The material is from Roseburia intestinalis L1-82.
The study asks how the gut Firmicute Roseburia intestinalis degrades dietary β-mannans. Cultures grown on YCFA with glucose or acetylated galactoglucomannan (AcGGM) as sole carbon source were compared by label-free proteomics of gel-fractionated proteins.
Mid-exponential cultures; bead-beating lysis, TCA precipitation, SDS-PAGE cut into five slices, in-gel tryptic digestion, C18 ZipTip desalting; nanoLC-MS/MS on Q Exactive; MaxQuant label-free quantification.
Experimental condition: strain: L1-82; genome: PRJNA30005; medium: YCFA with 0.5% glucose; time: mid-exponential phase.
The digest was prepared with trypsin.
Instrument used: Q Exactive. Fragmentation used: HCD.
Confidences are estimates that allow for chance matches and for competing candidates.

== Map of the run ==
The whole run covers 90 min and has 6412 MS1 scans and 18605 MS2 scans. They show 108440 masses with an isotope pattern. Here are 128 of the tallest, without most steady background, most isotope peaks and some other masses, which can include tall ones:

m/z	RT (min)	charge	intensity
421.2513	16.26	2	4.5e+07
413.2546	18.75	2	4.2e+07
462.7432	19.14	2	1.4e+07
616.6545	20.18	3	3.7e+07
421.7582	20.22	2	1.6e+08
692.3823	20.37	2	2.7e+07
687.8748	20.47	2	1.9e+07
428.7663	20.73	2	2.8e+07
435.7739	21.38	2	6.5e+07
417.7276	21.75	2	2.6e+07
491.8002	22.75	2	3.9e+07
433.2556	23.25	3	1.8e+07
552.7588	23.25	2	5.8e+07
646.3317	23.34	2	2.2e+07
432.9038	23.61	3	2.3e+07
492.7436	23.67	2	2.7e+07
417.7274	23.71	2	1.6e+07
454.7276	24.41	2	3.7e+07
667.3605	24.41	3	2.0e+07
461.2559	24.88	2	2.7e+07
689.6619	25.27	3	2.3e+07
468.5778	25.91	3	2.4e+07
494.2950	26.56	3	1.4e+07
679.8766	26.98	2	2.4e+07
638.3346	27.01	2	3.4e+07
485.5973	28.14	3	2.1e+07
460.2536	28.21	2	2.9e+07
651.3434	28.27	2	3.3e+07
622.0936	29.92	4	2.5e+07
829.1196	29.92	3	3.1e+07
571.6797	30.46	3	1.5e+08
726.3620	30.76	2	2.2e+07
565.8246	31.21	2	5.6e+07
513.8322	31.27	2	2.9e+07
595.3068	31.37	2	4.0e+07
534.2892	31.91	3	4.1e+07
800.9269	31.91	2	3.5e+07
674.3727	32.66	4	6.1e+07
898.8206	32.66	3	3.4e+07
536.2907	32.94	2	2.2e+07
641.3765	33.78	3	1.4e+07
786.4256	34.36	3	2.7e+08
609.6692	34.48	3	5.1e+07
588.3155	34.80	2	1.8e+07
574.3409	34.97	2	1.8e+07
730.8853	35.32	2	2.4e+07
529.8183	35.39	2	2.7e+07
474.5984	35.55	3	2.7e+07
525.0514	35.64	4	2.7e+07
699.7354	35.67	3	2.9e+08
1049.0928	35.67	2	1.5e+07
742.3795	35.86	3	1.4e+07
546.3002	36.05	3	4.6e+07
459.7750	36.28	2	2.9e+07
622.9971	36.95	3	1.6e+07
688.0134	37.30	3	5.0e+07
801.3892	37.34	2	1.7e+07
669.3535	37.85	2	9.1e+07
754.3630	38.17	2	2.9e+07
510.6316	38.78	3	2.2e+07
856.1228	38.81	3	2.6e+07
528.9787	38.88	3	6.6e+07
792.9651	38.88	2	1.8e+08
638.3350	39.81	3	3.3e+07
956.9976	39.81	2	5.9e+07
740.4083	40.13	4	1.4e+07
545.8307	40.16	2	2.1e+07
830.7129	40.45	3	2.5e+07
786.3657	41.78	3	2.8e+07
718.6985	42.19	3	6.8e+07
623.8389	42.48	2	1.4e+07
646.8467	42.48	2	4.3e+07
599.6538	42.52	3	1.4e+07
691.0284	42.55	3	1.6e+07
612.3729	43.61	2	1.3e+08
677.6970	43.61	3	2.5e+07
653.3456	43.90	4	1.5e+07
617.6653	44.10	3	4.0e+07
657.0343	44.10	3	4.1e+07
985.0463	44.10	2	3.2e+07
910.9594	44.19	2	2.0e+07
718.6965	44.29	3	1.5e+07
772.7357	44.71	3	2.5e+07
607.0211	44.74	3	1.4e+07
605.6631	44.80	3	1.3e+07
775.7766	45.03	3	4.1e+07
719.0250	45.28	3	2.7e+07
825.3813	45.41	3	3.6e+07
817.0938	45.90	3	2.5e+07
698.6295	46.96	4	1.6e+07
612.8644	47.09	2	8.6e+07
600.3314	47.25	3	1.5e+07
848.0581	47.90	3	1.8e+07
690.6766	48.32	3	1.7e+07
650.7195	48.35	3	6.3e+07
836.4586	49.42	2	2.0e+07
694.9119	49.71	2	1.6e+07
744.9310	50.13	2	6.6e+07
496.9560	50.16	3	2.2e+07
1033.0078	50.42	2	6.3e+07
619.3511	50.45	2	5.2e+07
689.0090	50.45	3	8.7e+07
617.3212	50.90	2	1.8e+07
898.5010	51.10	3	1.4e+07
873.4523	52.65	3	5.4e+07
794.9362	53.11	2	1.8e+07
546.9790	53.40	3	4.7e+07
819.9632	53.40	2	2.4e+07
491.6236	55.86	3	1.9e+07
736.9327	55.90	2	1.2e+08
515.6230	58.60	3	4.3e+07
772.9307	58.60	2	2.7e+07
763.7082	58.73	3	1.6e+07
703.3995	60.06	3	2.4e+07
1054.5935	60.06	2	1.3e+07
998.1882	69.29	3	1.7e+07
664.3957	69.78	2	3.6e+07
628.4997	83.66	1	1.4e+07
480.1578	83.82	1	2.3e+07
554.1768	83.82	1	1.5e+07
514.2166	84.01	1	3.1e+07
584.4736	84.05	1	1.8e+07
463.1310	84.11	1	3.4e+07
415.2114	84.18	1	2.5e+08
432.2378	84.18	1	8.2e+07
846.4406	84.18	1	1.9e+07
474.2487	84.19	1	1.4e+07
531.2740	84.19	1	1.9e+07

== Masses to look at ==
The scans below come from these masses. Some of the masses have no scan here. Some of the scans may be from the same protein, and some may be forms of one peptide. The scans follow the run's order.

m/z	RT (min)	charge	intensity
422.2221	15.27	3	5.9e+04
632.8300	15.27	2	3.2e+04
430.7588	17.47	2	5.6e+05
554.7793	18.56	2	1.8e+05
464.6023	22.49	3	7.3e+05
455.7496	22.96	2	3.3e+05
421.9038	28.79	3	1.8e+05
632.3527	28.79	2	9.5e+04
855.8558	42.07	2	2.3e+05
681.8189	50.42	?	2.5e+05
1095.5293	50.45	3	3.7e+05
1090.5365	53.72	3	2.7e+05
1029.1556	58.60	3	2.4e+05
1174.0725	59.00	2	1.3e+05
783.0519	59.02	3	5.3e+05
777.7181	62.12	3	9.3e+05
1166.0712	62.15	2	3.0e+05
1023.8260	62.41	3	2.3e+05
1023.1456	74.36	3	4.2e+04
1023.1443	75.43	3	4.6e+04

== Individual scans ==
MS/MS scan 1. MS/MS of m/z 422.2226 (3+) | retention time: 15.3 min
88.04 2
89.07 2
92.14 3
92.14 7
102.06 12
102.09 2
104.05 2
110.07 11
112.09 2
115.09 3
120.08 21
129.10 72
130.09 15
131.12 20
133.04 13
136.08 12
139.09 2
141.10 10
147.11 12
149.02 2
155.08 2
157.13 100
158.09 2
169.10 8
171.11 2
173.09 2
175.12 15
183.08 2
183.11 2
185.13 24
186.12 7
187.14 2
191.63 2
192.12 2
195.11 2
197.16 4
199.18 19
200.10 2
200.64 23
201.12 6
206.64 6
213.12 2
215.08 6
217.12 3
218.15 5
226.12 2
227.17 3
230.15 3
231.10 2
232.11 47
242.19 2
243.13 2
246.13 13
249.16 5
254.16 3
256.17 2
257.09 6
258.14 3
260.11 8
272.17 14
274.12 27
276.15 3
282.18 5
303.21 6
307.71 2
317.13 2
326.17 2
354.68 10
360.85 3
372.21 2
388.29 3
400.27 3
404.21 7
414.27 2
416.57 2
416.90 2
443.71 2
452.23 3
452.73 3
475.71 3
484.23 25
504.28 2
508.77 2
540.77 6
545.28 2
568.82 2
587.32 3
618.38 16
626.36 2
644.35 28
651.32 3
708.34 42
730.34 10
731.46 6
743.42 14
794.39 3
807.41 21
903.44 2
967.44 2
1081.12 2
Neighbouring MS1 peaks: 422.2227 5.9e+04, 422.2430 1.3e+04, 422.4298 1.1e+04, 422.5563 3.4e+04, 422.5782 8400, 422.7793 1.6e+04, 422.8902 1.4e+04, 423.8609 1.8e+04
Interpreted peaks: 175.12 -> y1, 303.21 -> y2, 651.32 -> y6, 326.17 -> y6^2, 708.34 -> y7, 354.68 -> y7^2, 807.41 -> y8, 404.21 -> y8^2, 967.44 -> y9, 484.23 -> y9^2, 540.77 -> y10^2, 360.85 -> y10^3, 185.13 -> b2, 158.09 -> y1-NH3, 217.12 -> y3-NH3^2, 587.32 -> y6-CH4SO, 644.35 -> y7-CH4SO, 743.42 -> y8-CH4SO, 372.21 -> y8-CH4SO^2, 452.23 -> y9-CH4SO^2, 475.71 -> y9-NH3^2, 508.77 -> y10-CH4SO^2, 157.13 -> a2, 317.13 -> int(C[+57.0215]VG), 104.05 -> imm(M), 112.09 -> imm(R-NH3), 133.04 -> imm(C(cam)), 452.73 -> y9-CH4SO^2 13C
Top hit: AIIC[+57.0215]VGGGSM[+15.9949]KR
Confidence in the match: high
Source protein: Alcohol dehydrogenase, iron-dependent (adhE, C7GES6)

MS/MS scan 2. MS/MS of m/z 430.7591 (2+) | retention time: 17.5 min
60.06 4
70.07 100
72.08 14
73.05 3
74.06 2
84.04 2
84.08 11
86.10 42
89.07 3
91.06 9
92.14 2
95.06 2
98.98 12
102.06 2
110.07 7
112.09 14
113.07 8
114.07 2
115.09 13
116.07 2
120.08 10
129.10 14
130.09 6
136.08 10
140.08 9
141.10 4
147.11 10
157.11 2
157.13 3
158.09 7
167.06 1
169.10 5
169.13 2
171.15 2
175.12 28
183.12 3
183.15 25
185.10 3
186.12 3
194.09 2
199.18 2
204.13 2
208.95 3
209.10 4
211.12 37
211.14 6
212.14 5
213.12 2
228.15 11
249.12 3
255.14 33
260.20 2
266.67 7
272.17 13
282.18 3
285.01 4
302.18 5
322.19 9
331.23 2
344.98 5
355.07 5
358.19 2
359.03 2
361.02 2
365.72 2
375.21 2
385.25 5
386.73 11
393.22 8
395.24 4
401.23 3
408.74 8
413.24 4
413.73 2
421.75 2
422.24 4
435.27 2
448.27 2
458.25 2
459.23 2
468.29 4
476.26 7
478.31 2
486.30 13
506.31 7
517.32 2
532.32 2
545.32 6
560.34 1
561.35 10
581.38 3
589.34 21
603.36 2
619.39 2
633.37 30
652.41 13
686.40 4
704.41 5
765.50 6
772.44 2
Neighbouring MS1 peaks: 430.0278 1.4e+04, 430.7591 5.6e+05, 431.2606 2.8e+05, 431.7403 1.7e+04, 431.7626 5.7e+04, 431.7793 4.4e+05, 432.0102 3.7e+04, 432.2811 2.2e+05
Interpreted peaks: 175.12 -> y1, 272.17 -> y2, 385.25 -> y3, 486.30 -> y4, 633.37 -> y5, 395.24 -> y6^2, 228.15 -> b2, 375.21 -> b3, 476.26 -> b4, 589.34 -> b5, 686.40 -> b6, 157.11 -> y1-H2O, 158.09 -> y1-NH3, 255.14 -> y2-NH3, 468.29 -> y4-H2O, 772.44 -> y6-NH3, 386.73 -> y6-NH3^2, 211.12 -> b2-NH3, 358.19 -> b3-NH3, 458.25 -> b4-H2O, 459.23 -> b4-NH3, 448.27 -> a4, 561.35 -> a5, 421.75 -> prec-H2O^2, 422.24 -> prec-NH3^2, 183.15 -> int(LP-CO), 211.14 -> int(LP), 249.12 -> int(FT), 70.07 -> imm(P), 74.06 -> imm(T), 86.10 -> imm(L/I), 112.09 -> imm(R-NH3), 120.08 -> imm(F)
Top hit: ARFTLPR
Confidence in the match: high
Source protein: Alcohol dehydrogenase, iron-dependent (adhE, C7GES6)

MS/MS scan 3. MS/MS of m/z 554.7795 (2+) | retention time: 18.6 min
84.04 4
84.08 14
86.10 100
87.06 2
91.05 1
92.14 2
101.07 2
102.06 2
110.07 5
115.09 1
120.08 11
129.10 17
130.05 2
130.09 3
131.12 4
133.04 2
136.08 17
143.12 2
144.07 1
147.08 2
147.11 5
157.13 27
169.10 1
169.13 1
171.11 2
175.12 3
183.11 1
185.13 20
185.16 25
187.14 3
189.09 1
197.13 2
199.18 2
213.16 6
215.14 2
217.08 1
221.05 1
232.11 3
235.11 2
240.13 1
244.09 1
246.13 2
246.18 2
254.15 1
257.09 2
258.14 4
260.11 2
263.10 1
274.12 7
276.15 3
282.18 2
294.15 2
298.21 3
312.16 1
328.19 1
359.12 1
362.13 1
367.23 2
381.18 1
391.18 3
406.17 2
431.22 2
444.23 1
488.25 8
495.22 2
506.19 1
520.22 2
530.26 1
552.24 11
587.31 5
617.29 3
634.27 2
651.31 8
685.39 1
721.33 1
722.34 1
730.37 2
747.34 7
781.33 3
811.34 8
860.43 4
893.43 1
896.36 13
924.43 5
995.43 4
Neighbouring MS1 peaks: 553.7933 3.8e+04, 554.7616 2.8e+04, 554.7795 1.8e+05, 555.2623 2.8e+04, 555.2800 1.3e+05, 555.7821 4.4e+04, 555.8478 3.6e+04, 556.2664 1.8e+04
Relative to scan 1, the neutral mass is about 156.10 Da lighter. Shared peaks include scan 1's b2. Shifted by that mass: scan 1's y2 to 147.11 (y1 here), y6 to 495.22 (y5 here), y7 to 552.24 (y6 here), y8 to 651.31 (y7 here), y9 to 811.34 (y8 here).
Interpreted peaks: 147.11 -> y1, 294.15 -> y2, 381.18 -> y3, 495.22 -> y5, 552.24 -> y6, 651.31 -> y7, 811.34 -> y8, 406.17 -> y8^2, 924.43 -> y9, 185.13 -> b2, 298.21 -> b3, 129.10 -> y1-H2O, 130.09 -> y1-NH3, 431.22 -> y5-CH4SO, 488.25 -> y6-CH4SO, 587.31 -> y7-CH4SO, 747.34 -> y8-CH4SO, 860.43 -> y9-CH4SO, 157.13 -> a2, 232.11 -> int(C[+57.0215]V-CO), 246.13 -> int(IC[+57.0215]-CO), 260.11 -> int(C[+57.0215]V), 274.12 -> int(IC[+57.0215]), 84.08 -> imm(K-NH3), 86.10 -> imm(L/I), 133.04 -> imm(C(cam))
Top hit: AIIC[+57.0215]VGGGSM[+15.9949]K
Confidence in the match: high
Source protein: Alcohol dehydrogenase, iron-dependent (adhE, C7GES6)
Probably mixed in: IVDFNEDEK (2+), giving 213.16 -> b2, 276.15 -> y2, 328.19 -> b3, 391.18 -> y3, 520.22 -> y4, 634.27 -> y5, 781.33 -> y6, 896.36 -> y7, 995.43 -> y8

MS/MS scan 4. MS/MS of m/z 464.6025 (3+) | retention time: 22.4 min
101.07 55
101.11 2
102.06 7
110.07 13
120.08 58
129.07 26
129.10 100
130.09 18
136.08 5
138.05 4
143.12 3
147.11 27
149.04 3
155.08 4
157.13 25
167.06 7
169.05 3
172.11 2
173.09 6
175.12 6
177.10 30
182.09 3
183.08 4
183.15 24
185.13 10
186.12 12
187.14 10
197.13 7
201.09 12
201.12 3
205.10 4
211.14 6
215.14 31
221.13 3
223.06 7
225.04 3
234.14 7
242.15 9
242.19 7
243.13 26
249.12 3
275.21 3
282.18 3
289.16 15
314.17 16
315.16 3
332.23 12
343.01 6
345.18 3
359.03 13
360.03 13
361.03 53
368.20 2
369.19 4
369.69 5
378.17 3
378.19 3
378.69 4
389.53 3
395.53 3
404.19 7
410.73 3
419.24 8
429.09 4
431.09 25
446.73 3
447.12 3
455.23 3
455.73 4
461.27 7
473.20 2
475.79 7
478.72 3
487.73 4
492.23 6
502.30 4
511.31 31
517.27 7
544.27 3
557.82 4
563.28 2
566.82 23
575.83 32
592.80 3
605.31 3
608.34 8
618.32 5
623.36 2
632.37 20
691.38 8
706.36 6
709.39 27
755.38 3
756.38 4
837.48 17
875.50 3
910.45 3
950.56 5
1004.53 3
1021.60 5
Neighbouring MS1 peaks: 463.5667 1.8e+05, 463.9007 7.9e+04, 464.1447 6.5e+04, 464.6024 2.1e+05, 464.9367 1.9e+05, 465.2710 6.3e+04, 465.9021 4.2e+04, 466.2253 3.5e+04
Interpreted peaks: 147.11 -> y1, 275.21 -> y2, 332.23 -> y3, 461.27 -> y4, 608.34 -> y5, 709.39 -> y6, 837.48 -> y7, 419.24 -> y7^2, 950.56 -> y8, 475.79 -> y8^2, 1021.60 -> y9, 511.31 -> y9^2, 575.83 -> y10^2, 632.37 -> y11^2, 129.07 -> b2, 242.15 -> b3, 129.10 -> y1-H2O, 130.09 -> y1-NH3, 691.38 -> y6-H2O, 410.73 -> y7-NH3^2, 502.30 -> y9-H2O^2, 566.82 -> y10-H2O^2, 623.36 -> y11-H2O^2, 101.07 -> a2, 314.17 -> int(ALE), 315.16 -> int(EGK), 378.17 -> int(TFE), 101.11 -> imm(K), 102.06 -> imm(E), 120.08 -> imm(F)
Top hit: GALEALKTFEGKK
Confidence in the match: high
Source protein: Alcohol dehydrogenase, iron-dependent (adhE, C7GES6)
Probably mixed in: GFPIAM[+15.9949]HTLDGGR (3+), giving 175.12 -> y1, 205.10 -> b2, 289.16 -> y3, 404.19 -> y4, 517.27 -> y5, 618.32 -> y6, 755.38 -> y7

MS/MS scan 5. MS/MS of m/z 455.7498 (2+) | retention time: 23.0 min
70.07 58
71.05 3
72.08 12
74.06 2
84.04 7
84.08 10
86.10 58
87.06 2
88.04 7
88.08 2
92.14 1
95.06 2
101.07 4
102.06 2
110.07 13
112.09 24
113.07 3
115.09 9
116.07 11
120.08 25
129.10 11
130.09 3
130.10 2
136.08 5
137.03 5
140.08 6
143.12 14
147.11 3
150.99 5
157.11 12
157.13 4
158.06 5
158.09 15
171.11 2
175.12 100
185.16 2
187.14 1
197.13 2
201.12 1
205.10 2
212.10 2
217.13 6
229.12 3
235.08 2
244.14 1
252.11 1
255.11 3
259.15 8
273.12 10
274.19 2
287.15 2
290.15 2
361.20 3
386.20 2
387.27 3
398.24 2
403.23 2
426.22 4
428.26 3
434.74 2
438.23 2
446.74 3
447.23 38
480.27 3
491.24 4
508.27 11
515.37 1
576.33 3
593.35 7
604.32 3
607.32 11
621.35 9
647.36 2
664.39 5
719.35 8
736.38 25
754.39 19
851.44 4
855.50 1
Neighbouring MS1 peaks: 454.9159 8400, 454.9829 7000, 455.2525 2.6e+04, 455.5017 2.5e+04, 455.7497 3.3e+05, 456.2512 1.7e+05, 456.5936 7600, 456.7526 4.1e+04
Interpreted peaks: 175.12 -> y1, 290.15 -> y2, 403.23 -> y3, 607.32 -> y5, 754.39 -> y6, 361.20 -> b3, 508.27 -> b4, 621.35 -> b5, 736.38 -> b6, 157.11 -> y1-H2O, 158.09 -> y1-NH3, 273.12 -> y2-NH3, 386.20 -> y3-NH3, 287.15 -> b2-NH3, 491.24 -> b4-NH3, 604.32 -> b5-NH3, 719.35 -> b6-NH3, 480.27 -> a4, 593.35 -> a5, 446.74 -> prec-H2O^2, 447.23 -> prec-NH3^2, 201.12 -> int(LD-CO), 205.10 -> int(FG), 229.12 -> int(LD), 86.10 -> imm(L/I), 88.04 -> imm(D), 112.09 -> imm(R-NH3), 120.08 -> imm(F)
Top hit: RFGFLDR
Confidence in the match: high
Source protein: Alcohol dehydrogenase, iron-dependent (adhE, C7GES6)

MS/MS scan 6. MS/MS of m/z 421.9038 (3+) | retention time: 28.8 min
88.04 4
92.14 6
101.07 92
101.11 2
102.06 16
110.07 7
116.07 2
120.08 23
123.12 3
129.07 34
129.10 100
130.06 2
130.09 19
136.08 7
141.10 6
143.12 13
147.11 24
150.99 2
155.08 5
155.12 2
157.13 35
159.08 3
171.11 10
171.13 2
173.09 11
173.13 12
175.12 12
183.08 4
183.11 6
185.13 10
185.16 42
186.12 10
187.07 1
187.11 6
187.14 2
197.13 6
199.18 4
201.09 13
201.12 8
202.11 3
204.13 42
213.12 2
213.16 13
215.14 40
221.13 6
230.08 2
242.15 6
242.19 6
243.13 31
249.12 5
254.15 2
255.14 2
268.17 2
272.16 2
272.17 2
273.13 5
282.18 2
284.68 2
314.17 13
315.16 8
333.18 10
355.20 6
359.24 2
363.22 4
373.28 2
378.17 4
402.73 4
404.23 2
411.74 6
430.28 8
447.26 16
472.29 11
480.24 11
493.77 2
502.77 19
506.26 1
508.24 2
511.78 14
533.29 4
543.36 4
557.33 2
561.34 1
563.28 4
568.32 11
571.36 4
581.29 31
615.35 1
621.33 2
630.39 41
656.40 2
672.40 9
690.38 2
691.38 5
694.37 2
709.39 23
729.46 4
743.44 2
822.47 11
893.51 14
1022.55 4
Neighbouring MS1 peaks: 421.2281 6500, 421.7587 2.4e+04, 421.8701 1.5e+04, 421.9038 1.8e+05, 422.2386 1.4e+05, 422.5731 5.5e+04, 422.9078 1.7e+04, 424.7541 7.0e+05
Relative to scan 4, the neutral mass is about 128.10 Da lighter. Shared peaks include that scan's b2, b3 and y1. Shifted by that mass: scan 4's y3 to 204.13 (y2 here), y4 to 333.18 (y3 here), y5 to 480.24 (y4 here), y6 to 581.29 (y5 here), y7 to 709.39 (y6 here).
Interpreted peaks: 147.11 -> y1, 204.13 -> y2, 333.18 -> y3, 480.24 -> y4, 581.29 -> y5, 709.39 -> y6, 355.20 -> y6^2, 822.47 -> y7, 411.74 -> y7^2, 893.51 -> y8, 447.26 -> y8^2, 1022.55 -> y9, 511.78 -> y9^2, 568.32 -> y10^2, 129.07 -> b2, 242.15 -> b3, 129.10 -> y1-H2O, 130.09 -> y1-NH3, 186.12 -> y2-H2O, 187.11 -> y2-NH3, 315.16 -> y3-H2O, 563.28 -> y5-H2O, 691.38 -> y6-H2O, 402.73 -> y7-H2O^2, 502.77 -> y9-H2O^2, 101.07 -> a2, 157.13 -> int(AL-CO), 159.08 -> int(EG-CO), 173.09 -> int(EA-CO), 183.08 -> int(EA-H2O), 185.13 -> int(AL), 187.07 -> int(EG), 201.09 -> int(EA), 215.14 -> int(LE-CO), 221.13 -> int(TF-CO), 242.19 -> int(LK), 243.13 -> int(LE), 249.12 -> int(TF), 314.17 -> int(ALE), 378.17 -> int(TFE), 506.26 -> int(KTFE), 101.11 -> imm(K), 102.06 -> imm(E), 120.08 -> imm(F)
Top hit: GALEALKTFEGK
Confidence in the match: high
Source protein: Alcohol dehydrogenase, iron-dependent (adhE, C7GES6)
Probably mixed in: LVSIAALR (2+), giving 175.12 -> y1, 213.16 -> b2, 359.24 -> y3, 430.28 -> y4, 543.36 -> y5, 630.39 -> y6, 729.46 -> y7

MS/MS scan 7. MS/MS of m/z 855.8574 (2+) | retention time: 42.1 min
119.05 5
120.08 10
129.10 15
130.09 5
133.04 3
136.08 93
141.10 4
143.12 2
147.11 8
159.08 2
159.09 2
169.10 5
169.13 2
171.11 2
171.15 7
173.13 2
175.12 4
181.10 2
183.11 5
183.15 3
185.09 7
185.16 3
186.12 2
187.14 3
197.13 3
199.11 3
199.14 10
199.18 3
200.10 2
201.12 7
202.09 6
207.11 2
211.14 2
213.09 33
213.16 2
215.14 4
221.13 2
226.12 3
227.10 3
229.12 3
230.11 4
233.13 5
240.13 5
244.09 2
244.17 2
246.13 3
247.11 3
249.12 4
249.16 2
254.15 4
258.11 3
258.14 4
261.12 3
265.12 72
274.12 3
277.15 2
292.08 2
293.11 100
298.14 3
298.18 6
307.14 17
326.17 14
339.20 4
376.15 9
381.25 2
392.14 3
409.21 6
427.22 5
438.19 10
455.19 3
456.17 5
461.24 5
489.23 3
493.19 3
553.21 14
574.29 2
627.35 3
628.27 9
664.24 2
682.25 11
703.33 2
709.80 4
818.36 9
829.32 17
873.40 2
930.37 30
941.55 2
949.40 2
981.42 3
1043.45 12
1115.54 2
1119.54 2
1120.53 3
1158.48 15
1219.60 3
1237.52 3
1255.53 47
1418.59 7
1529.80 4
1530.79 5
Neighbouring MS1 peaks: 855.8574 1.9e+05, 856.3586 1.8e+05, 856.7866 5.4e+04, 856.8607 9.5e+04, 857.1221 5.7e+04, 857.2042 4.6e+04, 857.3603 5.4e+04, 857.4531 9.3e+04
Interpreted peaks: 147.11 -> y1, 307.14 -> y2, 438.19 -> y3, 553.21 -> y4, 682.25 -> y5, 829.32 -> y6, 930.37 -> y7, 1043.45 -> y8, 1255.53 -> y10, 628.27 -> y10^2, 1418.59 -> y11, 709.80 -> y11^2, 293.11 -> b2, 456.17 -> b3, 129.10 -> y1-H2O, 130.09 -> y1-NH3, 664.24 -> y5-H2O, 1237.52 -> y10-H2O, 265.12 -> a2, 185.09 -> int(PD-CO), 187.14 -> int(IT-CO), 197.13 -> int(IT-H2O), 201.12 -> int(DI-CO), 213.09 -> int(PD), 215.14 -> int(IT), 221.13 -> int(TF-CO), 229.12 -> int(DI), 233.13 -> int(YP-CO), 249.12 -> int(TF), 261.12 -> int(YP), 292.08 -> int(MC[+57.0215]), 326.17 -> int(PDI), 376.15 -> int(YPD), 392.14 -> int(FED), 427.22 -> int(PDIT), 489.23 -> int(YPDI), 493.19 -> int(TFED), 574.29 -> int(PDITF), 703.33 -> int(PDITFE), 120.08 -> imm(F), 133.04 -> imm(C(cam)), 136.08 -> imm(Y)
Top hit: YEYPDITFEDMC[+57.0215]K
Confidence in the match: high
Source protein: Alcohol dehydrogenase, iron-dependent (adhE, C7GES6)

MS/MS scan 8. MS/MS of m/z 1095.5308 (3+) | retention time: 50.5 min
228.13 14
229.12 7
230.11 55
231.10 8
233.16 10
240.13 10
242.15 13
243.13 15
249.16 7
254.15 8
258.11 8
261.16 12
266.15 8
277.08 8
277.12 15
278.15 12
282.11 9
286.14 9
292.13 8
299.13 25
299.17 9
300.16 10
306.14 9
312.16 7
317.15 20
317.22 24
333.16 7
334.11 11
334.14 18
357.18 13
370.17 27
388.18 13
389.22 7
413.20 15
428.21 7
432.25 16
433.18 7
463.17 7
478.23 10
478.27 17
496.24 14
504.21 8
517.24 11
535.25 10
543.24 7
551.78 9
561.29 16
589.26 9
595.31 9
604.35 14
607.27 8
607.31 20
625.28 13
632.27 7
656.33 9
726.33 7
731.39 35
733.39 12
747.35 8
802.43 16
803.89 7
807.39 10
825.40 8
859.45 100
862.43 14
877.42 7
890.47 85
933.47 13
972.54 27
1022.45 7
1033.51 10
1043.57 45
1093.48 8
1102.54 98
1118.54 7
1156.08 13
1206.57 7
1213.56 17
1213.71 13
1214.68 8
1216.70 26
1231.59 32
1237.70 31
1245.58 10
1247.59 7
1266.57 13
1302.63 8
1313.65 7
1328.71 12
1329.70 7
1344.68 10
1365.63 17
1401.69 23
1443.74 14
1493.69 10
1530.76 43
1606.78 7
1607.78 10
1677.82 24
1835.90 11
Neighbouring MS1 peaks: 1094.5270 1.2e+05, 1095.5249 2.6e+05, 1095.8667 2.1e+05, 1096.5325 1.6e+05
Interpreted peaks: 278.15 -> y2, 478.27 -> y4, 607.31 -> y5, 890.47 -> y8, 1102.54 -> y10, 551.78 -> y10^2, 1231.59 -> y11, 1344.68 -> y12, 1401.69 -> y13, 1677.82 -> y15, 604.35 -> b5, 733.39 -> b6, 862.43 -> b7, 933.47 -> b8, 1266.57 -> b11, 1365.63 -> b12, 1493.69 -> b13, 747.35 -> b13^2, 1606.78 -> b14, 803.89 -> b14^2, 877.42 -> b15^2, 258.11 -> int(EAG), 300.16 -> int(EGI), 334.11 -> int(GM[+15.9949]E), 334.14 -> int(FEG), 357.18 -> int(EVQ), 389.22 -> int(QLF), 413.20 -> int(PSVE), 433.18 -> int(GM[+15.9949]EV), 496.24 -> int(PDPSV), 504.21 -> int(M[+15.9949]EVQ), 625.28 -> int(PDPSVE), 1607.78 -> b14 13C
Top hit: AKQYLEEAGM[+15.9949]EVQLFEGIEPDPSVETVMK picked at isotope +1
Confidence in the match: high
Source protein: Alcohol dehydrogenase, iron-dependent (adhE, C7GES6)

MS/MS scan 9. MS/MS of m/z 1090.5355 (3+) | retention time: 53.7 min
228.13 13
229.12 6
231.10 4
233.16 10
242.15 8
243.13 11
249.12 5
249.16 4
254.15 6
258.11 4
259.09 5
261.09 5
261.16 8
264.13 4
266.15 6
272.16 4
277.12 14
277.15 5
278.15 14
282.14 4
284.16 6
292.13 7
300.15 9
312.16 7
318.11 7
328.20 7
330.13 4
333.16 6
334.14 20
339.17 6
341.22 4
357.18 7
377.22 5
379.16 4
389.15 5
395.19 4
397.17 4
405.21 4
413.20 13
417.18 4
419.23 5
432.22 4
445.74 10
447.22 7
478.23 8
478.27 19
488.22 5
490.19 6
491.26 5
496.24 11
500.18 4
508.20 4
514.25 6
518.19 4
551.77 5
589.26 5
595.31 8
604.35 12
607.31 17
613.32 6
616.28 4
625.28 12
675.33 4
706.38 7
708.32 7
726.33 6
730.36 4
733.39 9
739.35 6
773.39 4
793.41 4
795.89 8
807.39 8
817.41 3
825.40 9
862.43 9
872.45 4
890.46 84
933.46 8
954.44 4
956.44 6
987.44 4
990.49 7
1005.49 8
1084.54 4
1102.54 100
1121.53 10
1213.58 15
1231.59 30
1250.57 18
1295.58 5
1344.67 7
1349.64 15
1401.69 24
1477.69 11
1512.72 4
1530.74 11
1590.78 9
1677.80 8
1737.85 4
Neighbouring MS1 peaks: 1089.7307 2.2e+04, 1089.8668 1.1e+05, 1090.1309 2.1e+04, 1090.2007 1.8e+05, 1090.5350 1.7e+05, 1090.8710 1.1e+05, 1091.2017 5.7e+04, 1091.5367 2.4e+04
Interpreted peaks: 278.15 -> y2, 377.22 -> y3, 478.27 -> y4, 607.31 -> y5, 706.38 -> y6, 793.41 -> y7, 890.46 -> y8, 445.74 -> y8^2, 1005.49 -> y9, 1102.54 -> y10, 551.77 -> y10^2, 1231.59 -> y11, 1344.67 -> y12, 1401.69 -> y13, 1530.74 -> y14, 1677.80 -> y15, 328.20 -> b3, 491.26 -> b4, 604.35 -> b5, 733.39 -> b6, 862.43 -> b7, 933.46 -> b8, 990.49 -> b9, 1121.53 -> b10, 1250.57 -> b11, 1349.64 -> b12, 675.33 -> b12^2, 1477.69 -> b13, 739.35 -> b13^2, 1590.78 -> b14, 795.89 -> b14^2, 1737.85 -> b15, 872.45 -> y8-H2O, 1084.54 -> y10-H2O, 1213.58 -> y11-H2O, 1512.72 -> y14-H2O, 228.13 -> int(VQ), 229.12 -> int(EV), 231.10 -> int(ET), 233.16 -> int(LF-CO), 242.15 -> int(QL), 243.13 -> int(LE), 249.12 -> int(FE-CO), 249.16 -> int(YL-CO), 258.11 -> int(EAG), 259.09 -> int(EE), 261.09 -> int(ME), 261.16 -> int(LF), 264.13 -> int(QY-CO), 266.15 -> int(PSV-H2O), 277.12 -> int(FE), 277.15 -> int(YL), 282.14 -> int(EGI-H2O), 284.16 -> int(PSV), 292.13 -> int(QY), 300.15 -> int(EGI), 318.11 -> int(GME), 330.13 -> int(EEA), 334.14 -> int(FEG), 339.17 -> int(EVQ-H2O), 341.22 -> int(VQL), 357.18 -> int(EVQ), 389.15 -> int(EAGM), 397.17 -> int(PDPS), 405.21 -> int(QYL), 413.20 -> int(PSVE), 417.18 -> int(GMEV), 447.22 -> int(LFEG), 488.22 -> int(MEVQ), 496.24 -> int(PDPSV), 514.25 -> int(PSVET), 613.32 -> int(PSVETV), 625.28 -> int(PDPSVE)
Top hit: AKQYLEEAGMEVQLFEGIEPDPSVETVMK picked at isotope +2
Confidence in the match: high
Source protein: Alcohol dehydrogenase, iron-dependent (adhE, C7GES6)

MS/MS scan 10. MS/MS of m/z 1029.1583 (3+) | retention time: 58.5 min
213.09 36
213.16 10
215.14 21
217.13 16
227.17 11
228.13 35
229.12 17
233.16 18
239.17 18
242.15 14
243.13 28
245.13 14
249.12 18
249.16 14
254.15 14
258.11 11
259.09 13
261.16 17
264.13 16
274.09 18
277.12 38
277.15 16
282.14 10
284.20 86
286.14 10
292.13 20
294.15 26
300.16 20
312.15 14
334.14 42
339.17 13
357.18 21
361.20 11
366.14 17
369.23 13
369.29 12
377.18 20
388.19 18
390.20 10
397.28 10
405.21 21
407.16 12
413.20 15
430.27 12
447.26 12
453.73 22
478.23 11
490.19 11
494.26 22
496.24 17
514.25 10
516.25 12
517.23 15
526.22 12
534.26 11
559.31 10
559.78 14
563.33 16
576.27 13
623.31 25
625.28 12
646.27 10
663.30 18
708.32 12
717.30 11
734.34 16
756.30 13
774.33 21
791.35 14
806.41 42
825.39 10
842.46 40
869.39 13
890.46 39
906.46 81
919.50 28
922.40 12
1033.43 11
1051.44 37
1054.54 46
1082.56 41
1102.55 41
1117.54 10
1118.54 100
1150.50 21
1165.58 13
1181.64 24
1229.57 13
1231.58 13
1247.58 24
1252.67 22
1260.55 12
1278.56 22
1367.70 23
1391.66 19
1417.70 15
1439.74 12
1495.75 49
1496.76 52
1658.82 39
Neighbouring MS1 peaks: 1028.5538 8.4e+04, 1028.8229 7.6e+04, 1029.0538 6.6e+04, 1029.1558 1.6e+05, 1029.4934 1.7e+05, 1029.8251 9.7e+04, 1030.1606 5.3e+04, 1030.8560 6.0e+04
Interpreted peaks: 294.15 -> y2, 494.26 -> y4, 623.31 -> y5, 312.15 -> y5^2, 906.46 -> y8, 453.73 -> y8^2, 1118.54 -> y10, 559.78 -> y10^2, 1247.58 -> y11, 1417.70 -> y13, 292.13 -> b2, 405.21 -> b3, 534.26 -> b4, 663.30 -> b5, 734.34 -> b6, 791.35 -> b7, 922.40 -> b8, 1051.44 -> b9, 1150.50 -> b10, 1278.56 -> b11, 1391.66 -> b12, 277.12 -> y2-NH3, 430.27 -> y4-CH4SO, 559.31 -> y5-CH4SO, 842.46 -> y8-CH4SO, 1054.54 -> y10-CH4SO, 1229.57 -> y11-H2O, 388.19 -> b3-NH3, 516.25 -> b4-H2O, 517.23 -> b4-NH3, 646.27 -> b5-NH3, 717.30 -> b6-NH3, 774.33 -> b7-NH3, 1033.43 -> b9-H2O, 1260.55 -> b11-H2O, 264.13 -> a2, 258.11 -> int(EAG), 282.14 -> int(EGI-H2O), 300.16 -> int(EGI), 334.14 -> int(FEG), 339.17 -> int(EVQ-H2O), 357.18 -> int(EVQ), 390.20 -> int(LFE), 413.20 -> int(PSVE), 496.24 -> int(PDPSV), 514.25 -> int(PSVET), 625.28 -> int(PDPSVE)
Top hit: QYLEEAGMEVQLFEGIEPDPSVETVM[+15.9949]K picked at isotope +1
Confidence in the match: high
Source protein: Alcohol dehydrogenase, iron-dependent (adhE, C7GES6)

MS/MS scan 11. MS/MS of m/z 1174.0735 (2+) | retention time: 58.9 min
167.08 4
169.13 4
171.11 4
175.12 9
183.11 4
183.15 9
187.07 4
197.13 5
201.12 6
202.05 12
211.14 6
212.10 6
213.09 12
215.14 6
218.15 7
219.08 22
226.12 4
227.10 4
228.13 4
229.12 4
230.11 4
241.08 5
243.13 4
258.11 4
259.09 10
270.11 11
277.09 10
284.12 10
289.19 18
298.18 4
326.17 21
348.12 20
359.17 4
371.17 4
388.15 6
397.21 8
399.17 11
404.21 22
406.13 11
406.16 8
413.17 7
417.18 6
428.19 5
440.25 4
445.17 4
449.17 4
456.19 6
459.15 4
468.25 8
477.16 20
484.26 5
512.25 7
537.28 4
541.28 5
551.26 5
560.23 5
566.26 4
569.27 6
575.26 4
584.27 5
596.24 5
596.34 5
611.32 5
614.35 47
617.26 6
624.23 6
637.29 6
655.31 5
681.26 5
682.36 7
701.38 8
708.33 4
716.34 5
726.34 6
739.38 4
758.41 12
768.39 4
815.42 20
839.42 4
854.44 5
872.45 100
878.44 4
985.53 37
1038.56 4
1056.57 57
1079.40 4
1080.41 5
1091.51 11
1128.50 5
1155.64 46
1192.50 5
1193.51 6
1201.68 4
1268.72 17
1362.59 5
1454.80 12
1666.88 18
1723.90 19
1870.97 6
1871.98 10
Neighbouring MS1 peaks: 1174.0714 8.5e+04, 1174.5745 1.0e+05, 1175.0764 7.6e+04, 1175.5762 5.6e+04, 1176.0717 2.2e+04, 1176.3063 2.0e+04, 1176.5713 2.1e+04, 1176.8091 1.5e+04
Interpreted peaks: 218.15 -> y2, 289.19 -> y3, 404.21 -> y4, 614.35 -> y6, 701.38 -> y7, 758.41 -> y8, 815.42 -> y9, 872.45 -> y10, 985.53 -> y11, 1056.57 -> y12, 1155.64 -> y13, 1268.72 -> y14, 1454.80 -> y15, 1666.88 -> y17, 1723.90 -> y18, 1870.97 -> y19, 219.08 -> b2, 348.12 -> b3, 477.16 -> b4, 624.23 -> b5, 681.26 -> b6, 1079.40 -> b9, 1192.50 -> b10, 1362.59 -> b12, 201.12 -> y2-NH3, 596.34 -> y6-H2O, 854.44 -> y10-H2O, 1038.56 -> y12-H2O, 284.12 -> b3-CH4SO, 413.17 -> b4-CH4SO, 459.15 -> b4-H2O, 560.23 -> b5-CH4SO, 617.26 -> b6-CH4SO, 1128.50 -> b10-CH4SO, 449.17 -> a4, 596.24 -> a5, 171.11 -> int(VA), 183.15 -> int(PI-CO), 187.07 -> int(DA), 211.14 -> int(PI), 213.09 -> int(PD), 228.13 -> int(IGG), 229.12 -> int(ID), 241.08 -> int(EE-H2O), 258.11 -> int(DAA), 259.09 -> int(EE), 270.11 -> int(GPD), 277.09 -> int(M[+15.9949]E), 298.18 -> int(SPI), 326.17 -> int(PID), 388.15 -> int(EEF-H2O), 397.21 -> int(PIDA), 399.17 -> int(PDW), 406.13 -> int(M[+15.9949]EE), 406.16 -> int(EEF), 417.18 -> int(FGPD), 456.19 -> int(GPDW), 468.25 -> int(PIDAA), 512.25 -> int(PDWI), 611.32 -> int(PDWIV), 682.36 -> int(PDWIVA), 1080.41 -> b9 13C, 1193.51 -> b10 13C, 1871.98 -> y19 13C
Top hit: AM[+15.9949]EEFGPDWIVAIGGGSPIDAAK
Confidence in the match: high
Source protein: Alcohol dehydrogenase, iron-dependent (adhE, C7GES6)

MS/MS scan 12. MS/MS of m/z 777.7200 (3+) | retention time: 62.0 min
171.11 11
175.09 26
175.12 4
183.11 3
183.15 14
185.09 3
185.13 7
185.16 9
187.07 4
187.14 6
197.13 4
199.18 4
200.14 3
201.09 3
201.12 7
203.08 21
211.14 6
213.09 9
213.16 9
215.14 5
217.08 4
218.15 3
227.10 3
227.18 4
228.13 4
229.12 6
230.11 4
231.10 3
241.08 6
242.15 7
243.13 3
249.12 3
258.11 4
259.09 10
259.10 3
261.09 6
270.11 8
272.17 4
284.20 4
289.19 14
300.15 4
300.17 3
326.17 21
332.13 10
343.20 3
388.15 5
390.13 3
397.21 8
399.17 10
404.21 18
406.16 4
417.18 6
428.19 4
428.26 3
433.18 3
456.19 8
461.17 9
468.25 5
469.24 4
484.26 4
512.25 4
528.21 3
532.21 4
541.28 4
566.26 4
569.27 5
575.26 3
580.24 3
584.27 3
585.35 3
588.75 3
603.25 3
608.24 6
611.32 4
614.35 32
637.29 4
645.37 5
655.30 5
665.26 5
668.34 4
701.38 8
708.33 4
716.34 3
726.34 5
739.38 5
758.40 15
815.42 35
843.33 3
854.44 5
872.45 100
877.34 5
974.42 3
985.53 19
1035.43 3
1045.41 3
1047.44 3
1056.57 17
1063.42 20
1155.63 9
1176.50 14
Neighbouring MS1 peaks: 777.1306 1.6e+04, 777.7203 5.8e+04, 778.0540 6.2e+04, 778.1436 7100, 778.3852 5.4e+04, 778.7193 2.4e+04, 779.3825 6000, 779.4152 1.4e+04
Compared with scan 11, this peptide measures about 15.99 Da lighter. Shared peaks include that scan's y6, y7, y8, y9, y10, y11, y12 and y13. Moved by the same mass: scan 11's b2 to 203.08, b3 to 332.13, b4 to 461.17, b5 to 608.24, b6 to 665.26.
Interpreted peaks: 218.15 -> y2, 289.19 -> y3, 404.21 -> y4, 614.35 -> y6, 701.38 -> y7, 758.40 -> y8, 815.42 -> y9, 872.45 -> y10, 985.53 -> y11, 1056.57 -> y12, 1155.63 -> y13, 203.08 -> b2, 332.13 -> b3, 461.17 -> b4, 608.24 -> b5, 665.26 -> b6, 877.34 -> b8, 1063.42 -> b9, 1176.50 -> b10, 200.14 -> y2-H2O, 201.12 -> y2-NH3, 854.44 -> y10-H2O, 1045.41 -> b9-H2O, 175.09 -> a2, 433.18 -> a4, 580.24 -> a5, 1035.43 -> a9, 171.11 -> int(VA), 183.15 -> int(PI-CO), 185.09 -> int(SP), 185.13 -> int(AI), 185.16 -> int(IV-CO), 187.07 -> int(DA), 211.14 -> int(PI), 213.09 -> int(PD), 213.16 -> int(IV), 228.13 -> int(IGG), 229.12 -> int(ID), 231.10 -> int(EE-CO), 241.08 -> int(EE-H2O), 242.15 -> int(AIG), 258.11 -> int(DAA), 259.09 -> int(EE), 259.10 -> int(GGGS), 261.09 -> int(ME), 270.11 -> int(GPD), 272.17 -> int(WI-CO), 284.20 -> int(IVA), 300.15 -> int(IDA), 300.17 -> int(WI), 326.17 -> int(PID), 388.15 -> int(EEF-H2O), 390.13 -> int(MEE), 397.21 -> int(PIDA), 399.17 -> int(PDW), 406.16 -> int(EEF), 417.18 -> int(FGPD), 456.19 -> int(GPDW), 468.25 -> int(PIDAA), 512.25 -> int(PDWI), 611.32 -> int(PDWIV)
Top hit: AMEEFGPDWIVAIGGGSPIDAAK
Confidence in the match: high
Source protein: Alcohol dehydrogenase, iron-dependent (adhE, C7GES6)

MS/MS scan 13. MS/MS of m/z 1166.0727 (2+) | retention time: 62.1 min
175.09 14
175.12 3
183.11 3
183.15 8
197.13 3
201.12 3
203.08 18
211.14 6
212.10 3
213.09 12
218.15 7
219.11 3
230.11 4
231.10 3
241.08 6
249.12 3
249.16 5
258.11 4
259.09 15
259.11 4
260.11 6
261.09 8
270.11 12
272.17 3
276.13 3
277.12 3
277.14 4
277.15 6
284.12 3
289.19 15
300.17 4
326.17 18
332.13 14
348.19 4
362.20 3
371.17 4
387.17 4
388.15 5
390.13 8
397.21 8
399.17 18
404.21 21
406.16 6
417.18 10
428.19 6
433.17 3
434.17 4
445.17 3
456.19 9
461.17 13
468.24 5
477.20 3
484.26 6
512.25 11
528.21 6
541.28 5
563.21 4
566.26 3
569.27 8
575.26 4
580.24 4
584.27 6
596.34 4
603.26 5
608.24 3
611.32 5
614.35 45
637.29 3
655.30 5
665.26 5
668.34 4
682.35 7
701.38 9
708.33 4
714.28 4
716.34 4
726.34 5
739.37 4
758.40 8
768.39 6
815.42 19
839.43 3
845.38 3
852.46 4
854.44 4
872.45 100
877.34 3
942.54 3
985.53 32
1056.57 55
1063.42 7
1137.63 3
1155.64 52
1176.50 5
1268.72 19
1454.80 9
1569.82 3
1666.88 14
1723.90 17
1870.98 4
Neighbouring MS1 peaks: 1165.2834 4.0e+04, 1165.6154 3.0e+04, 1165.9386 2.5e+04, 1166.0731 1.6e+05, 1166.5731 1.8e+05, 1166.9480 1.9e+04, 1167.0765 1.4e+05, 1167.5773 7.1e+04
The same neutral mass as scan 12, in a different charge state and at about the same time. The peaks in common include that scan's y6, y7, y8, y9, y10, y11, y12 and y13.
Interpreted peaks: 218.15 -> y2, 289.19 -> y3, 404.21 -> y4, 614.35 -> y6, 701.38 -> y7, 758.40 -> y8, 815.42 -> y9, 872.45 -> y10, 985.53 -> y11, 1056.57 -> y12, 1155.64 -> y13, 1268.72 -> y14, 1454.80 -> y15, 1569.82 -> y16, 1666.88 -> y17, 1723.90 -> y18, 1870.98 -> y19, 203.08 -> b2, 332.13 -> b3, 461.17 -> b4, 608.24 -> b5, 665.26 -> b6, 877.34 -> b8, 1063.42 -> b9, 1176.50 -> b10, 201.12 -> y2-NH3, 596.34 -> y6-H2O, 854.44 -> y10-H2O, 1137.63 -> y13-H2O, 175.09 -> a2, 433.17 -> a4, 580.24 -> a5, 183.15 -> int(PI-CO), 211.14 -> int(PI), 213.09 -> int(PD), 231.10 -> int(EE-CO), 241.08 -> int(EE-H2O), 249.12 -> int(EF-CO), 258.11 -> int(DAA), 259.09 -> int(EE), 259.11 -> int(EF-H2O), 261.09 -> int(ME), 270.11 -> int(GPD), 272.17 -> int(WI-CO), 277.12 -> int(EF), 300.17 -> int(WI), 326.17 -> int(PID), 388.15 -> int(EEF-H2O), 390.13 -> int(MEE), 397.21 -> int(PIDA), 399.17 -> int(PDW), 406.16 -> int(EEF), 417.18 -> int(FGPD), 456.19 -> int(GPDW), 468.24 -> int(PIDAA), 512.25 -> int(PDWI), 611.32 -> int(PDWIV), 682.35 -> int(PDWIVA)
Top hit: AMEEFGPDWIVAIGGGSPIDAAK
Confidence in the match: high
Source protein: Alcohol dehydrogenase, iron-dependent (adhE, C7GES6)

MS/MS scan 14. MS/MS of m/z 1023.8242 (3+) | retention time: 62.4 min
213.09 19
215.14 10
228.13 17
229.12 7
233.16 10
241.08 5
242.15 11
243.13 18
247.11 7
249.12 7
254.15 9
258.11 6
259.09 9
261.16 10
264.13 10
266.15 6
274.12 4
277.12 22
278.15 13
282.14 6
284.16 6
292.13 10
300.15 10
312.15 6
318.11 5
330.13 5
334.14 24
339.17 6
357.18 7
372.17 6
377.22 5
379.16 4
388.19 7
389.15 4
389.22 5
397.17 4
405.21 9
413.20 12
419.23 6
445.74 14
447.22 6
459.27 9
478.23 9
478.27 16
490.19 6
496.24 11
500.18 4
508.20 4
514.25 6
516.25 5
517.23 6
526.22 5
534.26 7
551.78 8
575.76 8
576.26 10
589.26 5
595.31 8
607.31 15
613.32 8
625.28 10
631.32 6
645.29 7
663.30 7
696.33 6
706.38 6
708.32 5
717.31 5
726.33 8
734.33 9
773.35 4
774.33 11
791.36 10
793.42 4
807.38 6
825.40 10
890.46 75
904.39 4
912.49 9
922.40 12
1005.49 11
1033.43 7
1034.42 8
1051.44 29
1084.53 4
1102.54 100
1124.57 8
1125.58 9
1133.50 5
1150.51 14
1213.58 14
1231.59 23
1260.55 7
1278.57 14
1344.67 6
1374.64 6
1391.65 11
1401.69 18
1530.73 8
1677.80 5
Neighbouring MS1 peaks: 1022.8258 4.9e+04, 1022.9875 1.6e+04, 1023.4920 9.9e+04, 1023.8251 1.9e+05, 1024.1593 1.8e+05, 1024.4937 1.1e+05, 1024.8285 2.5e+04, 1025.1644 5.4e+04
Interpreted peaks: 278.15 -> y2, 377.22 -> y3, 478.27 -> y4, 607.31 -> y5, 706.38 -> y6, 793.42 -> y7, 890.46 -> y8, 445.74 -> y8^2, 1005.49 -> y9, 1102.54 -> y10, 551.78 -> y10^2, 1231.59 -> y11, 1344.67 -> y12, 1401.69 -> y13, 1530.73 -> y14, 1677.80 -> y15, 292.13 -> b2, 405.21 -> b3, 534.26 -> b4, 663.30 -> b5, 734.33 -> b6, 791.36 -> b7, 922.40 -> b8, 1051.44 -> b9, 1150.51 -> b10, 1278.57 -> b11, 1391.65 -> b12, 1084.53 -> y10-H2O, 1213.58 -> y11-H2O, 274.12 -> b2-H2O, 388.19 -> b3-NH3, 516.25 -> b4-H2O, 517.23 -> b4-NH3, 645.29 -> b5-H2O, 717.31 -> b6-NH3, 773.35 -> b7-H2O, 774.33 -> b7-NH3, 904.39 -> b8-H2O, 1033.43 -> b9-H2O, 1260.55 -> b11-H2O, 264.13 -> a2, 213.09 -> int(PD), 215.14 -> int(LE-CO), 228.13 -> int(VQ), 229.12 -> int(EV), 233.16 -> int(LF-CO), 241.08 -> int(EE-H2O), 242.15 -> int(QL), 243.13 -> int(LE), 249.12 -> int(FE-CO), 258.11 -> int(EAG), 259.09 -> int(EE), 261.16 -> int(LF), 266.15 -> int(PSV-H2O), 277.12 -> int(FE), 282.14 -> int(EGI-H2O), 284.16 -> int(PSV), 300.15 -> int(EGI), 318.11 -> int(GME), 330.13 -> int(EEA), 334.14 -> int(FEG), 339.17 -> int(EVQ-H2O), 357.18 -> int(EVQ), 389.15 -> int(EAGM), 389.22 -> int(QLF), 397.17 -> int(PDPS), 413.20 -> int(PSVE), 447.22 -> int(LFEG), 496.24 -> int(PDPSV), 514.25 -> int(PSVET), 613.32 -> int(PSVETV), 625.28 -> int(PDPSVE), 1034.42 -> b9-H2O 13C
Top hit: QYLEEAGMEVQLFEGIEPDPSVETVMK picked at isotope +1
Confidence in the match: high
Source protein: Alcohol dehydrogenase, iron-dependent (adhE, C7GES6)

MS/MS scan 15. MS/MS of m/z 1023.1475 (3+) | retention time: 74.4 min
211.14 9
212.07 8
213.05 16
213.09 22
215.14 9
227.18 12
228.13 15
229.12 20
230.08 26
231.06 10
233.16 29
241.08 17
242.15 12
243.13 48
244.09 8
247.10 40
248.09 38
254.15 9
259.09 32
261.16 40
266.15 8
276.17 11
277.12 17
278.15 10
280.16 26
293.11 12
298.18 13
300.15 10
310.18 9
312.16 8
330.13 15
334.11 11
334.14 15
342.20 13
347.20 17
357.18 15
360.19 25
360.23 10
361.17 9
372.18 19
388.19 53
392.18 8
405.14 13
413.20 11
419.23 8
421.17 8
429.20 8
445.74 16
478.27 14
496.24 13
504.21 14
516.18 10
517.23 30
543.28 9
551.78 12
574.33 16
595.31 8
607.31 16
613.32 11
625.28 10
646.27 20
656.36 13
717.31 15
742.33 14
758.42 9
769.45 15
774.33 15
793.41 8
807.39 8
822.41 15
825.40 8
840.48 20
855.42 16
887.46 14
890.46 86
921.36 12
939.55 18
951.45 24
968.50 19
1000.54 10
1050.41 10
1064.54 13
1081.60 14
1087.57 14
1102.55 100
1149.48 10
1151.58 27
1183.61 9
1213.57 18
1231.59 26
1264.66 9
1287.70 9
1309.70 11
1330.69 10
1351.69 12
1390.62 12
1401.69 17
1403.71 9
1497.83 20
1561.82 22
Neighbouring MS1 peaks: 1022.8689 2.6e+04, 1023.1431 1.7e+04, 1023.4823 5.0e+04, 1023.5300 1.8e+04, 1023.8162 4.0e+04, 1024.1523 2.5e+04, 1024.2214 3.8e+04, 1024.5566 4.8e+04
Interpreted peaks: 278.15 -> y2, 478.27 -> y4, 607.31 -> y5, 793.41 -> y7, 890.46 -> y8, 445.74 -> y8^2, 1102.55 -> y10, 551.78 -> y10^2, 1231.59 -> y11, 1401.69 -> y13, 388.19 -> b3, 517.23 -> b4, 646.27 -> b5, 717.31 -> b6, 774.33 -> b7, 921.36 -> b8, 1050.41 -> b9, 1149.48 -> b10, 1390.62 -> b12, 1213.57 -> y11-H2O, 360.19 -> a3, 300.15 -> int(EGI), 330.13 -> int(EEA), 334.11 -> int(GM[+15.9949]E), 334.14 -> int(FEG), 357.18 -> int(EVQ), 372.18 -> int(LEE), 405.14 -> int(EAGM[+15.9949]), 413.20 -> int(PSVE), 429.20 -> int(EGIE), 496.24 -> int(PDPSV), 504.21 -> int(M[+15.9949]EVQ), 613.32 -> int(PSVETV), 625.28 -> int(PDPSVE)
Top hit: [-17.0265]-QYLEEAGM[+15.9949]EVQLFEGIEPDPSVETVMK
Confidence in the match: high
Source protein: Alcohol dehydrogenase, iron-dependent (adhE, C7GES6)

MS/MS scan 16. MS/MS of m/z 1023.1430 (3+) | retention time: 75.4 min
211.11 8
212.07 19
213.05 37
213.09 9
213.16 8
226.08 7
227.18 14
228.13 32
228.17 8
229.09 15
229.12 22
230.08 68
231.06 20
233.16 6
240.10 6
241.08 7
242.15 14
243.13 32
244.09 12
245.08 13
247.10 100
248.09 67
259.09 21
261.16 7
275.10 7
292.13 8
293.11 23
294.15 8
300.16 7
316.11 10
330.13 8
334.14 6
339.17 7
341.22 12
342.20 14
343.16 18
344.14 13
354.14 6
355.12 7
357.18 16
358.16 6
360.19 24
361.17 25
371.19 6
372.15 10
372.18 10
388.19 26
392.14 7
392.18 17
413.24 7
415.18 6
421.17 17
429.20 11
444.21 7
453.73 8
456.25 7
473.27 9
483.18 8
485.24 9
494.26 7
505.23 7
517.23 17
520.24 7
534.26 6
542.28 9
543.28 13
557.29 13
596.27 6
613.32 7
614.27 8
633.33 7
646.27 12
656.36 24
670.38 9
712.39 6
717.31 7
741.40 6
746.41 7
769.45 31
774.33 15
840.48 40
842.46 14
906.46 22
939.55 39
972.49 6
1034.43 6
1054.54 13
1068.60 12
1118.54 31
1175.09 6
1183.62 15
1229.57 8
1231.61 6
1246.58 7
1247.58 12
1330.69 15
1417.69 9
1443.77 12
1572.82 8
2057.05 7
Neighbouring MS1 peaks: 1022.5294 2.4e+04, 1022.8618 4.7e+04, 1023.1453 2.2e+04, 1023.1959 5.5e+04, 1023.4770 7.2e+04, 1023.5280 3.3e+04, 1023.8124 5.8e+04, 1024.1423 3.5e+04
The same precursor as scan 15. A modification may sit on another residue here, which would move the fragments between the two sites. Recurring here: that scan's b3, b4, b5, b6 and b7.
Interpreted peaks: 294.15 -> y2, 494.26 -> y4, 906.46 -> y8, 453.73 -> y8^2, 1118.54 -> y10, 1247.58 -> y11, 1417.69 -> y13, 275.10 -> b2, 388.19 -> b3, 517.23 -> b4, 646.27 -> b5, 717.31 -> b6, 774.33 -> b7, 842.46 -> y8-CH4SO, 1054.54 -> y10-CH4SO, 1229.57 -> y11-H2O, 360.19 -> a3, 300.16 -> int(EGI), 330.13 -> int(EEA), 334.14 -> int(FEG), 339.17 -> int(EVQ-H2O), 341.22 -> int(VQL), 357.18 -> int(EVQ), 372.18 -> int(LEE), 429.20 -> int(EGIE), 613.32 -> int(PSVETV)
Top hit: [-17.0265]-QYLEEAGMEVQLFEGIEPDPSVETVM[+15.9949]K
Confidence in the match: high
Source protein: Alcohol dehydrogenase, iron-dependent (adhE, C7GES6)

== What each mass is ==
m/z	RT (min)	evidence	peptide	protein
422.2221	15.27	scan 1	AIIC[+57.0215]VGGGSM[+15.9949]KR	adhE
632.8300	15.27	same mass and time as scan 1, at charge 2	AIIC[+57.0215]VGGGSM[+15.9949]KR	adhE
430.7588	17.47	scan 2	ARFTLPR	adhE
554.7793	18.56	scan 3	AIIC[+57.0215]VGGGSM[+15.9949]K	adhE
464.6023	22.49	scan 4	GALEALKTFEGKK	adhE
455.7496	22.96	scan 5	RFGFLDR	adhE
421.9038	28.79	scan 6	GALEALKTFEGK	adhE
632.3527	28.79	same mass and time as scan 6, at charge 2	GALEALKTFEGK	adhE
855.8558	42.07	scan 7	YEYPDITFEDMC[+57.0215]K	adhE
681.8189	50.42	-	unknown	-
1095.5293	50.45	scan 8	AKQYLEEAGM[+15.9949]EVQLFEGIEPDPSVETVMK picked at isotope +1	adhE
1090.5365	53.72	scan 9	AKQYLEEAGMEVQLFEGIEPDPSVETVMK picked at isotope +2	adhE
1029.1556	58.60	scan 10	QYLEEAGMEVQLFEGIEPDPSVETVM[+15.9949]K picked at isotope +1	adhE
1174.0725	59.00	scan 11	AM[+15.9949]EEFGPDWIVAIGGGSPIDAAK	adhE
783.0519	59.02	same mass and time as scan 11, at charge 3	AM[+15.9949]EEFGPDWIVAIGGGSPIDAAK	adhE
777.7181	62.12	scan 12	AMEEFGPDWIVAIGGGSPIDAAK	adhE
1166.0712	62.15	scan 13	AMEEFGPDWIVAIGGGSPIDAAK	adhE
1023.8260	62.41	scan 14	QYLEEAGMEVQLFEGIEPDPSVETVMK picked at isotope +1	adhE
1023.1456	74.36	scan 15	[-17.0265]-QYLEEAGM[+15.9949]EVQLFEGIEPDPSVETVMK	adhE
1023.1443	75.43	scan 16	[-17.0265]-QYLEEAGMEVQLFEGIEPDPSVETVM[+15.9949]K	adhE

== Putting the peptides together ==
- Scans 1, 2, 3, 4, 5, 6, 7, 8, 9, 10, 11, 12, 13, 14, 15 and 16: 10 peptides of Alcohol dehydrogenase, iron-dependent (adhE, C7GES6). These scans cover residues 2-8, 15-74, 78-100 and 106-118 of its 405 residues.